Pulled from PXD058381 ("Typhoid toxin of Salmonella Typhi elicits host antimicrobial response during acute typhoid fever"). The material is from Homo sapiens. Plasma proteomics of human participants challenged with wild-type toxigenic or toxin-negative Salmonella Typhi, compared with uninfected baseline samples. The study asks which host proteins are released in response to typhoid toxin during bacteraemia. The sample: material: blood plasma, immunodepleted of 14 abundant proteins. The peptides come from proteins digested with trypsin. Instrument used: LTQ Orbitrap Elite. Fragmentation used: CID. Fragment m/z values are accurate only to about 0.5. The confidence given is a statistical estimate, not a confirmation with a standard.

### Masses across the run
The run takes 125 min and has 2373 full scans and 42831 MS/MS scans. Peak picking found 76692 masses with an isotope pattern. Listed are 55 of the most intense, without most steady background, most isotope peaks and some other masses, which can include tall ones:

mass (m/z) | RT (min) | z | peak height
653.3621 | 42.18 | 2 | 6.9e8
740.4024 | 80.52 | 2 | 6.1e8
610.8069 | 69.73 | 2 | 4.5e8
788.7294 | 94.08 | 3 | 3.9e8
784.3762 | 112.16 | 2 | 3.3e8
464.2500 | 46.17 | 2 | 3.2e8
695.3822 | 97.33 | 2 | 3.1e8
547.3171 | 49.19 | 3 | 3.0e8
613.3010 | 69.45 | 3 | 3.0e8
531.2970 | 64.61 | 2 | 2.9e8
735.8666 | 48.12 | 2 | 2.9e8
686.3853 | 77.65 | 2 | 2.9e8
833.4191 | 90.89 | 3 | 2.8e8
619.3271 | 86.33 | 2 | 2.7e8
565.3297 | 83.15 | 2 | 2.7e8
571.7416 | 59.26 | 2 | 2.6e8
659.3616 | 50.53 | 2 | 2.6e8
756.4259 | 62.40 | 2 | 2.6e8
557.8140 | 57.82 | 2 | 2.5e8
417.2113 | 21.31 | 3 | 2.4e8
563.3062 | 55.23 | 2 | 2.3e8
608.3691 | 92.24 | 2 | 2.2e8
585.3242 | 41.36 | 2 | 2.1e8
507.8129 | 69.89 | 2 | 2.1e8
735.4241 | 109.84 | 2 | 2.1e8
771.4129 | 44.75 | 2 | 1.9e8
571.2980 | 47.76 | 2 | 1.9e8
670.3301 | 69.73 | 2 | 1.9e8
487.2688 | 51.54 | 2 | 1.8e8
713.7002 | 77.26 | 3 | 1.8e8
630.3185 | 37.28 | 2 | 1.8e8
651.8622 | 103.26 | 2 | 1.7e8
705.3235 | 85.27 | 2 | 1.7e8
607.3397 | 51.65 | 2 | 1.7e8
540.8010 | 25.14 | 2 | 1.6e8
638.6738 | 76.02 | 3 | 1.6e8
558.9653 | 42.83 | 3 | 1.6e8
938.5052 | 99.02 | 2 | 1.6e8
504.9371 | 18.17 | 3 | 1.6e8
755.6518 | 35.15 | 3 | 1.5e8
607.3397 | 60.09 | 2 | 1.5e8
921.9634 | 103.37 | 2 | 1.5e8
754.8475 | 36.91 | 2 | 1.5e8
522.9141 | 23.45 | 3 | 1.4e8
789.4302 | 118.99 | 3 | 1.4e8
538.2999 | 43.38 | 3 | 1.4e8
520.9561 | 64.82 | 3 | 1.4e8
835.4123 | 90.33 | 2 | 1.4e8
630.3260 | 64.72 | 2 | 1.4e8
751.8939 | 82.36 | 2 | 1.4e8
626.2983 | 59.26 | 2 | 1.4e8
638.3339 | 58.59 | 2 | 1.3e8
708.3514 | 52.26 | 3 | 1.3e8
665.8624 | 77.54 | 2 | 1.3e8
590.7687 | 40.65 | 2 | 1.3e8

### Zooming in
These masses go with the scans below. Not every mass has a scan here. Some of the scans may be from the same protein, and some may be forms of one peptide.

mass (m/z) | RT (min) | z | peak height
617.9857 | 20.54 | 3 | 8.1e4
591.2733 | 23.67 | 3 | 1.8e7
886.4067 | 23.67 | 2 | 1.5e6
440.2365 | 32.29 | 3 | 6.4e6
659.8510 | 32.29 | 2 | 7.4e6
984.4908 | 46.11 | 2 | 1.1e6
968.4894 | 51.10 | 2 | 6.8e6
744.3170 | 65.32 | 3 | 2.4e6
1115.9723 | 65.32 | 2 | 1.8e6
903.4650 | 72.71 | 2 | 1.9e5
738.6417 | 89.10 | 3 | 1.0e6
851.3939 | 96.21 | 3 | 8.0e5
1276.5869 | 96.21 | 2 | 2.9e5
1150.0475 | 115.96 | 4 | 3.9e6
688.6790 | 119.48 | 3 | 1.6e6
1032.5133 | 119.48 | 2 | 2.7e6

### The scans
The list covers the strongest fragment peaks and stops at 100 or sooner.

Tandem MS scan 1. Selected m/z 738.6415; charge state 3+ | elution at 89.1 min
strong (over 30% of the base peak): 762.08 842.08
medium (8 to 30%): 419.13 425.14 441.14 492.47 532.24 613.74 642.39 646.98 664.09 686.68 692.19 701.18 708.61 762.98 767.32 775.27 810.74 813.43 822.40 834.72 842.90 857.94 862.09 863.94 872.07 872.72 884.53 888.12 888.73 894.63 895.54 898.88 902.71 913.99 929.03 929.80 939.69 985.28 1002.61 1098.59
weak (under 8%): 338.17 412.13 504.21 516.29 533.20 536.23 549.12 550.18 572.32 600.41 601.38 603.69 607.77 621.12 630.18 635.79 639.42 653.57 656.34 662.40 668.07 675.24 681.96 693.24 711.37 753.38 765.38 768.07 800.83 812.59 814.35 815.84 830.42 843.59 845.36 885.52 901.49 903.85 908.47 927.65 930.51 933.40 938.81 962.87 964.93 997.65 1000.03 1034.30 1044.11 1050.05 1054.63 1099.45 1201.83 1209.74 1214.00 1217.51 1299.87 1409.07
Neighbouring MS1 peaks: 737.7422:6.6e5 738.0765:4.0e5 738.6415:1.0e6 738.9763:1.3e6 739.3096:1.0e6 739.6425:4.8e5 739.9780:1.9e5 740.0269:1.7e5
Assignment: C[Pyro-carbamidomethyl]DC[Carbamidomethyl]IC[Carbamidomethyl]PVGSQGLAC[Carbamidomethyl]EVSYR
Posterior probability: 75%
Other candidates: something else, 25%
Fragment matches: 338.17: y2 | 419.13: b3 | 425.14: y3 | 532.24: b4 | 533.20: b4 13C | 664.09: y12 2+ | 692.19: b5 | 693.24: b5 13C | 762.08: y14 2+ | 813.43: y6 | 814.35: y6 13C | 842.08: y15 2+ | 884.53: y7 | 885.52: y7 13C | 898.88: y16 2+ | 997.65: y8 | 1054.63: y9 | 1217.51: b11

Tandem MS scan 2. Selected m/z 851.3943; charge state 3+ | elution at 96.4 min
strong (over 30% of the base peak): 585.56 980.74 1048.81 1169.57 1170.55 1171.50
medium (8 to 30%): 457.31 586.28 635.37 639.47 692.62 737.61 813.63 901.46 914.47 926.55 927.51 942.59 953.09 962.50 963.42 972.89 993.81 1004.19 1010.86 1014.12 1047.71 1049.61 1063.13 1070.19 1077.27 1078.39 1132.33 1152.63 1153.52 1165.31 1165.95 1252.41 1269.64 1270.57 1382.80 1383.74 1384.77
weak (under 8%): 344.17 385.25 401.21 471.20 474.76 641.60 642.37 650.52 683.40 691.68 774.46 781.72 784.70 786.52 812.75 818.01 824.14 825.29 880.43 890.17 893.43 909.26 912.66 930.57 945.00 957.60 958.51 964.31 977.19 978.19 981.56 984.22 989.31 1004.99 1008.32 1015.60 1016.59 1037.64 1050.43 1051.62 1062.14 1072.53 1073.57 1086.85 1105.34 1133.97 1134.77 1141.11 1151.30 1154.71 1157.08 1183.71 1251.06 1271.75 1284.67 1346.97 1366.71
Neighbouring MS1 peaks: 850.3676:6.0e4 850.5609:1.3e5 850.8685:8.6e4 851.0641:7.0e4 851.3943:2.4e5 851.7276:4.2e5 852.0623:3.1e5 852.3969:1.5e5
Assignment: TLEIPGNSDPNMIPDGDFN[Deamidated]SYVR
Posterior probability: 90%
Fragment matches: 344.17: b3 | 457.31: b4 | 635.37: b12 2+ | 639.47: y5 | 642.37: y11 2+ | 786.52: y6 | 813.63: y14 2+ | 901.46: y7 | 914.47: y16 2+ | 927.51: b9 | 957.60: b18 2+ | 962.50: y17-H2O 2+ | 1048.81: y19 2+ | 1073.57: y9 | 1152.63: y10-H2O | 1169.57: y21 2+ | 1170.55: y10 | 1171.50: y10 13C | 1269.64: b12 | 1382.80: b13

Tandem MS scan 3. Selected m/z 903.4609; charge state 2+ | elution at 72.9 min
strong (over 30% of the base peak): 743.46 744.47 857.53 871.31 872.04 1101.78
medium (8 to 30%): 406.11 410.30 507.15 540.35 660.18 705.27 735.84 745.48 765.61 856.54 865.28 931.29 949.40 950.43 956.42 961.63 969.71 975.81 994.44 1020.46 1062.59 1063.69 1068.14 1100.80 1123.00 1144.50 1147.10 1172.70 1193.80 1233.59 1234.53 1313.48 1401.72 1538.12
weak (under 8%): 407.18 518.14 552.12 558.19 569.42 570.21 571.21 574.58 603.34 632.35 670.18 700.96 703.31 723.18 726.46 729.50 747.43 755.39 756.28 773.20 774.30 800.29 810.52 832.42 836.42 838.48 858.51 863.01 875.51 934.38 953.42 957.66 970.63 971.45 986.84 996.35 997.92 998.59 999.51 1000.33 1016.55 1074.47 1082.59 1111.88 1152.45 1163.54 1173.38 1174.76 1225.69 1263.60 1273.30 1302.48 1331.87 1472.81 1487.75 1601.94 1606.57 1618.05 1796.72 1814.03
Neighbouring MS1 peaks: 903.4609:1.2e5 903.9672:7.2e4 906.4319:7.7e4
Assignment: M[Oxidation]EEVEAMLLPETLKR[Deamidated]
Posterior probability: 40%
Other candidates: M[Oxidation]EEVEAMLLPETLKR with an M+1 precursor, 5%; something else, 55%
Deamidation and a 13C precursor both add about 1 Da.
Fragment matches for the leading candidate: 406.11: b3 | 700.96: y12 2+ | 705.27: b6 | 726.46: y6-H2O | 744.47: y6 | 745.48: y6 13C | 765.61: y13 2+ | 836.42: b7 | 857.53: y7 | 858.51: y7 13C | 949.40: b8 | 950.43: b8 13C | 1062.59: b9 | 1063.69: b9 13C | 1101.78: y9 | 1172.70: y10

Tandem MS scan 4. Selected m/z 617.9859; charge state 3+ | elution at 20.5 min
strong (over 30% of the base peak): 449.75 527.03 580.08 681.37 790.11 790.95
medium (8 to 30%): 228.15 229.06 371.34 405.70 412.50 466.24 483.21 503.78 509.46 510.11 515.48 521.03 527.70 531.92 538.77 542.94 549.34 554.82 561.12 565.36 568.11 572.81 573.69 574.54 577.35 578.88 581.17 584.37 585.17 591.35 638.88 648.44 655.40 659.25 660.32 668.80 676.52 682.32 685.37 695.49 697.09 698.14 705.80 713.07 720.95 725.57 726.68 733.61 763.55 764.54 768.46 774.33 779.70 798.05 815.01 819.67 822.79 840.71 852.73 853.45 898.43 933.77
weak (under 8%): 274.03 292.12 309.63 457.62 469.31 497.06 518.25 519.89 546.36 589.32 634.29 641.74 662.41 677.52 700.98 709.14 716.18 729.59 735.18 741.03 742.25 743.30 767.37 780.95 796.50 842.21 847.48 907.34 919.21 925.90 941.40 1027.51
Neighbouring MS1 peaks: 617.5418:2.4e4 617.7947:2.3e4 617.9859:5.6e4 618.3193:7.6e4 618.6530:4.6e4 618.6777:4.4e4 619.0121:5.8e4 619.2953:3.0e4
Assignment: DGTPGEKGEKGDPGLIGPK
Posterior probability: 99%
Fragment matches: 274.03: b3 | 527.03: y16 3+ or y5 | 580.08: y18 3+ | 584.37: y6 or y12 2+ | 648.44: y13 2+ | 681.37: y7 | 682.32: y7 13C | 685.37: b7 | 713.07: y14 2+ | 790.11: y16 2+ | 796.50: y8 | 840.71: y17 2+ | 853.45: y9 or b18 2+

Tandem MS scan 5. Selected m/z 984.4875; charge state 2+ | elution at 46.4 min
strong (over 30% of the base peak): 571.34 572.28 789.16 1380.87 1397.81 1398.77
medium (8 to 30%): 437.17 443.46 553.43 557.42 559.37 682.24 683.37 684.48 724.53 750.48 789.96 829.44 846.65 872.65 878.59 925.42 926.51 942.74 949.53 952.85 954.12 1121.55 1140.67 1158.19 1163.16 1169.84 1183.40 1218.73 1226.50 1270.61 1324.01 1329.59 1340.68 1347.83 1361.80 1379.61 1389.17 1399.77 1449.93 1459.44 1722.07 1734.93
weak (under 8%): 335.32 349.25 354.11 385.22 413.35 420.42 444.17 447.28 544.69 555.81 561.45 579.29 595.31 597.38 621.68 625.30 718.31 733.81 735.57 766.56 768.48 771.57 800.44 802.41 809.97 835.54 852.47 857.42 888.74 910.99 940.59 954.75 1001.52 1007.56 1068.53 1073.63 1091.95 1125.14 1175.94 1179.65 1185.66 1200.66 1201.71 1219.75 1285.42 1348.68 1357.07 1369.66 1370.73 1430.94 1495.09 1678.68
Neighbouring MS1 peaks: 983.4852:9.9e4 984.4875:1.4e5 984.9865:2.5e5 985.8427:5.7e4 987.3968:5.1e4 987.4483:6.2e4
Assignment: YLDKTEQW[Dioxidation]STLPPETK
Posterior probability: 90%
Fragment matches: 437.17: y8 2+ | 553.43: y5-H2O | 571.34: y5 | 572.28: y5 13C | 684.48: y6 | 750.48: b6 | 768.48: y7-NH3 | 789.16: y13 2+ | 846.65: y14 2+ | 872.65: y8 | 878.59: b7 | 1073.63: y9-NH3 | 1200.66: y10-H2O | 1201.71: y10-NH3 | 1218.73: y10 | 1219.75: y10 13C | 1347.83: y11 | 1348.68: y11 13C | 1397.81: b11 | 1398.77: b11 13C | 1430.94: y12-H2O

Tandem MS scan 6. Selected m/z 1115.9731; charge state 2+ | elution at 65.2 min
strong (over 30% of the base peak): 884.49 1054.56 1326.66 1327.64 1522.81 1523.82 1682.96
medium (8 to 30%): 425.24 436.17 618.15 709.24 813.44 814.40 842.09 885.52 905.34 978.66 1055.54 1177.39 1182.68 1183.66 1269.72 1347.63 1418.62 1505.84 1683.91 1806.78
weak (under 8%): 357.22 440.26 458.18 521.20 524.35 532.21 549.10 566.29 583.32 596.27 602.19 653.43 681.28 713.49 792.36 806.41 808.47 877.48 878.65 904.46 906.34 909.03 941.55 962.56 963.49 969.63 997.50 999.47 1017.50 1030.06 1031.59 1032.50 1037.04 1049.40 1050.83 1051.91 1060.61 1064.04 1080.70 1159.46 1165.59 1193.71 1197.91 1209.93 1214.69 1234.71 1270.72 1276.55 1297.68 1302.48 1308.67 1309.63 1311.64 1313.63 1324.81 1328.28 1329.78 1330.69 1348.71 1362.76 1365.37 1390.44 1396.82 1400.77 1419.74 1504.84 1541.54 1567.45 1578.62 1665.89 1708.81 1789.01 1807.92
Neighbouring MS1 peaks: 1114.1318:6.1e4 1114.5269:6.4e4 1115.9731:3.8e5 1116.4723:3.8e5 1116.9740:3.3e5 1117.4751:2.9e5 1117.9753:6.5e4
Assignment: C[Carbamidomethyl]DC[Carbamidomethyl]IC[Carbamidomethyl]PVGSQGLAC[Carbamidomethyl]EVSYR
Posterior probability: 99%
Fragment matches: 425.24: y3 | 436.17: b3 | 521.20: a4 | 524.35: y4 | 653.43: y5 | 681.28: a5 | 709.24: b5 | 713.49: y13 2+ | 806.41: b6 | 813.44: y6 | 814.40: y6 13C | 842.09: y15 2+ | 877.48: a7 | 884.49: y7 | 885.52: y7 13C | 905.34: b7 | 906.34: b7 13C | 962.56: b8 | 978.66: y17 2+ | 997.50: y8 | 1049.40: b9 | 1054.56: y9 | 1055.54: y9 13C | 1159.46: b10-H2O | 1165.59: y10-NH3 | 1177.39: b10 | 1182.68: y10 | 1183.66: y10 13C | 1269.72: y11 | 1270.72: y11 13C | 1308.67: y12-H2O | 1326.66: y12 | 1327.64: y12 13C | 1347.63: b12 | 1348.71: b12 13C | 1418.62: b13 | 1419.74: b13 13C | 1504.84: y14-H2O | 1505.84: y14-NH3 | 1522.81: y14 | 1523.82: y14 13C | 1578.62: b14 | 1665.89: y15-NH3 | 1682.96: y15 | 1683.91: y15 13C | 1806.78: b16 | 1807.92: b16 13C

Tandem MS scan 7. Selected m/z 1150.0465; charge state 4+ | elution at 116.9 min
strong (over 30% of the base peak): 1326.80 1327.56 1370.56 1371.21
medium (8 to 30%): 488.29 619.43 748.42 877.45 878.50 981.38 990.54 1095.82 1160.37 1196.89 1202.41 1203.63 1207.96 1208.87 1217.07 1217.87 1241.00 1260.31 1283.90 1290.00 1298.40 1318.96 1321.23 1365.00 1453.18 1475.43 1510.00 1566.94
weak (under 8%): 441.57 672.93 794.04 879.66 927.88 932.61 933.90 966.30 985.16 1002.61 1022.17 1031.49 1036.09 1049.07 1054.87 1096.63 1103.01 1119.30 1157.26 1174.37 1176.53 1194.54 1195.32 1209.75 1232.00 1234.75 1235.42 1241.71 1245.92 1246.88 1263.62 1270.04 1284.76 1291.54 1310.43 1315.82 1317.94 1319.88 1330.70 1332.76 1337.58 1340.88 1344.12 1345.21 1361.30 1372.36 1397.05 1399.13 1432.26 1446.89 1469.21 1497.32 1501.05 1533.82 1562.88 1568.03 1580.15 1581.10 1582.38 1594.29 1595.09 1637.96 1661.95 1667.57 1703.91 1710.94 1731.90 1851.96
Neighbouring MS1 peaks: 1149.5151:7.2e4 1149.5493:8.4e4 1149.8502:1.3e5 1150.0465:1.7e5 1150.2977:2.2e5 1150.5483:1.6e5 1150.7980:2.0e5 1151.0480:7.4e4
Assignment: LEPGKEYLIMGLDGATYDLEGHPQYLLDSNSWIEEMPSER with an M+1 precursor
Posterior probability: 90%
Fragment matches: 488.29: y4 | 619.43: y5 | 748.42: y6 | 877.45: y7 | 878.50: y7 13C | 990.54: y8 | 1176.53: y9 | 1194.54: y20 2+ | 1202.41: b22 2+ | 1241.00: b33 3+ | 1263.62: y10 | 1283.90: b34 3+ | 1315.82: y22 2+ | 1326.80: b35 3+ or b12-H2O | 1370.56: b36 3+ | 1453.18: b26 2+ | 1566.94: b28 2+ | 1667.57: b30 2+ | 1710.94: b31 2+ | 1851.96: b17

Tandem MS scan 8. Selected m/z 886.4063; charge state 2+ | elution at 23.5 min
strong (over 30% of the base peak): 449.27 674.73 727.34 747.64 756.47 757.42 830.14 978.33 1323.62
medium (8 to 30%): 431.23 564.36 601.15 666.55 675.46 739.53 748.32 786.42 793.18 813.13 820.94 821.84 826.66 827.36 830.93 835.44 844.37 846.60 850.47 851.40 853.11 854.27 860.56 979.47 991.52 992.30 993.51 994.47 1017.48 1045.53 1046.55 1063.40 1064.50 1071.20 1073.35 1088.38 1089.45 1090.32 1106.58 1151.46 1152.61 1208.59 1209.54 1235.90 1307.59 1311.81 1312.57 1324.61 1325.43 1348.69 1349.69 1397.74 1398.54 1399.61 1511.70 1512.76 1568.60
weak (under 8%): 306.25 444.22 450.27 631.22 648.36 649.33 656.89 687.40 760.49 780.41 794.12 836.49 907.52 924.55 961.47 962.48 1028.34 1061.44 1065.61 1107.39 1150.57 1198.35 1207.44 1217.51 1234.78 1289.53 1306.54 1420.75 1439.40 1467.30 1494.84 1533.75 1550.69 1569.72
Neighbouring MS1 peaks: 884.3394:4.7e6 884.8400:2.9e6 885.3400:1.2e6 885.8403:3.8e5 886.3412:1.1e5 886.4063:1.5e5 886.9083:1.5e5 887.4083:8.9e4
Assignment: IFYNQQNHYDGSTGK
Posterior probability: 99%
Fragment matches: 431.23: y5-H2O | 449.27: y5 | 450.27: y5 13C | 564.36: y6 | 648.36: b5-H2O | 674.73: y12 2+ | 727.34: y7 | 756.47: y13 2+ | 830.14: y14 2+ | 961.47: y9-NH3 | 978.33: y9 | 979.47: y9 13C | 1017.48: a8 | 1045.53: b8 | 1046.55: b8 13C | 1106.58: y10 | 1107.39: y10 13C | 1208.59: b9 | 1209.54: b9 13C | 1217.51: y11-NH3 | 1306.54: b10-NH3 | 1323.62: b10 | 1324.61: b10 13C | 1348.69: y12 | 1511.70: y13 | 1512.76: y13 13C | 1550.69: b13-H2O | 1568.60: b13 | 1569.72: b13 13C

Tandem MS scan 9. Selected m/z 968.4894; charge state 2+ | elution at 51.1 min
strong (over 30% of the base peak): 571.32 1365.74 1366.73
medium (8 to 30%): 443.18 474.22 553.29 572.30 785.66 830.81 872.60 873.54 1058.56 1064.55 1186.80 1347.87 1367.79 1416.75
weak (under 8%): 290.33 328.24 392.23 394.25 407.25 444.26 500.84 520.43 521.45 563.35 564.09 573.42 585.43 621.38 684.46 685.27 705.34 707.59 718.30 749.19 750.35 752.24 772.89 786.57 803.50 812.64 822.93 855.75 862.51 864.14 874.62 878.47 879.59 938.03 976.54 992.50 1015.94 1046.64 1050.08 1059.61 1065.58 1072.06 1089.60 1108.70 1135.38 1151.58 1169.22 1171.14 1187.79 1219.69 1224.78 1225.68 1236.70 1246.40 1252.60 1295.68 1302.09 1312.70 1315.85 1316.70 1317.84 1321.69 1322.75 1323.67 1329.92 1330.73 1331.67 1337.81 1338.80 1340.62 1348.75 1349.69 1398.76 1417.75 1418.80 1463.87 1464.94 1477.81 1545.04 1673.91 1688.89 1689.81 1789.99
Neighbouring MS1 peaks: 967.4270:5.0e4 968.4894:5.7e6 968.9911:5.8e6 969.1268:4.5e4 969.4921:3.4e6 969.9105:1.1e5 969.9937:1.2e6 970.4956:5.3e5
Against scan 5, this peptide measures about 32.00 Da lighter. The peaks in common include that scan's b6, b7, y5, y6 and y8. Shifted by that mass, divided by the ion's charge: that scan's b11 to 1365.74, y10 to 1186.80, y14 2+ to 830.81.
Assignment: YLDKTEQWSTLPPETK
Posterior probability: 99%
Fragment matches: 392.23: b3 | 474.22: y4 | 553.29: y5-H2O | 571.32: y5 | 572.30: y5 13C | 621.38: b5 | 684.46: y6 | 685.27: y6 13C | 750.35: b6 | 785.66: y7 | 786.57: y7 13C | 830.81: y14 2+ | 872.60: y8 | 878.47: b7 | 1046.64: b8-H2O | 1058.56: y9 | 1059.61: y9 13C | 1064.55: b8 | 1065.58: b8 13C | 1151.58: b9 | 1186.80: y10 | 1187.79: y10 13C | 1252.60: b10 | 1365.74: b11 | 1366.73: b11 13C | 1398.76: y12-H2O | 1416.75: y12 | 1417.75: y12 13C | 1688.89: b14 | 1689.81: b14 13C | 1789.99: b15

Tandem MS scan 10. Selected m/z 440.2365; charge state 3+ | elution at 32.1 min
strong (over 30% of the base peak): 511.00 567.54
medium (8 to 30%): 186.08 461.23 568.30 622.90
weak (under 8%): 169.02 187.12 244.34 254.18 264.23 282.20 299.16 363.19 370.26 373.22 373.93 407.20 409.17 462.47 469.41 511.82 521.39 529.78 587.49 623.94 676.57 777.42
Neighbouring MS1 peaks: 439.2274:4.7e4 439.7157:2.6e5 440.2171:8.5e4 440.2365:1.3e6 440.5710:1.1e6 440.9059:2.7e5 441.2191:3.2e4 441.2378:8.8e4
Assignment: GQIVFMNREPK
Posterior probability: 99%
Fragment matches: 169.02: b2-NH3 | 186.08: b2 | 244.34: y2 | 282.20: b3-NH3 | 299.16: b3 | 373.22: y3 | 461.23: y7 2+ | 511.00: y8 2+ | 567.54: y9 2+

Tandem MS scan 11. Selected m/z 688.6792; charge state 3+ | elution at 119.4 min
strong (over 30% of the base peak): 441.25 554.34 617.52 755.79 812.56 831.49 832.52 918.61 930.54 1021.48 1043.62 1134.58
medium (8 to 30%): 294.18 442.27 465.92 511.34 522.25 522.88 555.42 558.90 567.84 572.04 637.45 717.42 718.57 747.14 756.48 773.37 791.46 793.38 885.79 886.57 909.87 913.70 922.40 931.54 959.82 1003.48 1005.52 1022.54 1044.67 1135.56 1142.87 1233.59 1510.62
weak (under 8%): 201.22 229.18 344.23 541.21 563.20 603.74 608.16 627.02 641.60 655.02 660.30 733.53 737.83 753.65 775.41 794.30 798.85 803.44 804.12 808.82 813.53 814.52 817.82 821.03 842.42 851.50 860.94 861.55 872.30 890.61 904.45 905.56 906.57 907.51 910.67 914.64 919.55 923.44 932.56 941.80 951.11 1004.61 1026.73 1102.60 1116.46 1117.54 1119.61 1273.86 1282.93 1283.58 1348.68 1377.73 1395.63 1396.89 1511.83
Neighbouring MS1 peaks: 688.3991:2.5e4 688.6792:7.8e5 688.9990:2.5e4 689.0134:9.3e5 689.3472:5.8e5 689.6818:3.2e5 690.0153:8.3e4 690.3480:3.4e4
Assignment: DLDSQTMMVLVNYIFFK
Posterior probability: 99%
Fragment matches: 201.22: a2 | 229.18: b2 | 294.18: y2 | 344.23: b3 | 441.25: y3 | 442.27: y3 13C | 465.92: y7 2+ | 511.34: b9 2+ | 522.25: y8 2+ | 541.21: b5-H2O | 554.34: y4 | 555.42: y4 13C | 558.90: b10-H2O 2+ | 567.84: b10 2+ | 572.04: y9 2+ | 617.52: b11 2+ | 637.45: y10 2+ | 660.30: b6 | 717.42: y5 | 718.57: y5 13C | 747.14: b13-H2O 2+ | 753.65: y12 2+ | 755.79: b13 2+ | 773.37: b7-H2O | 791.46: b7 | 803.44: b14-H2O 2+ | 812.56: b14 2+ | 814.52: y6-NH3 | 831.49: y6 | 832.52: y6 13C | 860.94: y14 2+ | 885.79: b15 2+ | 918.61: y15 2+ | 922.40: b8 | 923.44: b8 13C | 930.54: y7 | 931.54: y7 13C | 959.82: b16 2+ | 1003.48: b9-H2O | 1004.61: b9-H2O 13C | 1021.48: b9 | 1022.54: b9 13C | 1043.62: y8 | 1044.67: y8 13C | 1117.54: b10-NH3 | 1134.58: b10 | 1135.56: b10 13C | 1233.59: b11 | 1273.86: y10 | 1510.62: b13

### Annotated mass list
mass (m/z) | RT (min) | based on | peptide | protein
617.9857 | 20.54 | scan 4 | DGTPGEKGEKGDPGLIGPK | ADIPOQ
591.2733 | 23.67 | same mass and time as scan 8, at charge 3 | IFYNQQNHYDGSTGK | ADIPOQ
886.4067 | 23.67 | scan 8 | IFYNQQNHYDGSTGK | ADIPOQ
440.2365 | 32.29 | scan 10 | GQIVFMNREPK | C4A (or a close relative)
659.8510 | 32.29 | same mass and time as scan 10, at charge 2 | GQIVFMNREPK | C4A (or a close relative)
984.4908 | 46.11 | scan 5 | YLDKTEQW[Dioxidation]STLPPETK | C4A (or a close relative)
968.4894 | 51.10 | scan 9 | YLDKTEQWSTLPPETK | C4A (or a close relative)
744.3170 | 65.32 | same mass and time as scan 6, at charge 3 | C[Carbamidomethyl]DC[Carbamidomethyl]IC[Carbamidomethyl]PVGSQGLAC[Carbamidomethyl]EVSYR | C8B
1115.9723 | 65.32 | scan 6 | C[Carbamidomethyl]DC[Carbamidomethyl]IC[Carbamidomethyl]PVGSQGLAC[Carbamidomethyl]EVSYR | C8B
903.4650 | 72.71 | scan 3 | M[Oxidation]EEVEAMLLPETLKR[Deamidated] (only a guess) | SERPINA3, if the peptide is right
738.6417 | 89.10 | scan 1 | C[Pyro-carbamidomethyl]DC[Carbamidomethyl]IC[Carbamidomethyl]PVGSQGLAC[Carbamidomethyl]EVSYR (uncertain) | C8B, if the peptide is right
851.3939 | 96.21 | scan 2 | TLEIPGNSDPNMIPDGDFN[Deamidated]SYVR | C4A (or a close relative)
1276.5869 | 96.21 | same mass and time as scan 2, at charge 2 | TLEIPGNSDPNMIPDGDFN[Deamidated]SYVR | C4A (or a close relative)
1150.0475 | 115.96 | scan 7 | LEPGKEYLIMGLDGATYDLEGHPQYLLDSNSWIEEMPSER with an M+1 precursor | C4A (or a close relative)
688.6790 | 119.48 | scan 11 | DLDSQTMMVLVNYIFFK | SERPINA3
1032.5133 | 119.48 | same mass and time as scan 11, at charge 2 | DLDSQTMMVLVNYIFFK | SERPINA3

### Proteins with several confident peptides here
- Scans 2, 5, 7, 9 and 10: 4 peptides of Complement C4-A (C4A, P0C0L4). These scans cover residues 513-523, 957-979, 1027-1042 and 1677-1716 of its 1744 residues. Each could also come from a close relative.
- Scans 4 and 8: 2 peptides of Adiponectin (ADIPOQ, Q15848). These scans cover residues 59-77 and 135-149 of its 244 residues.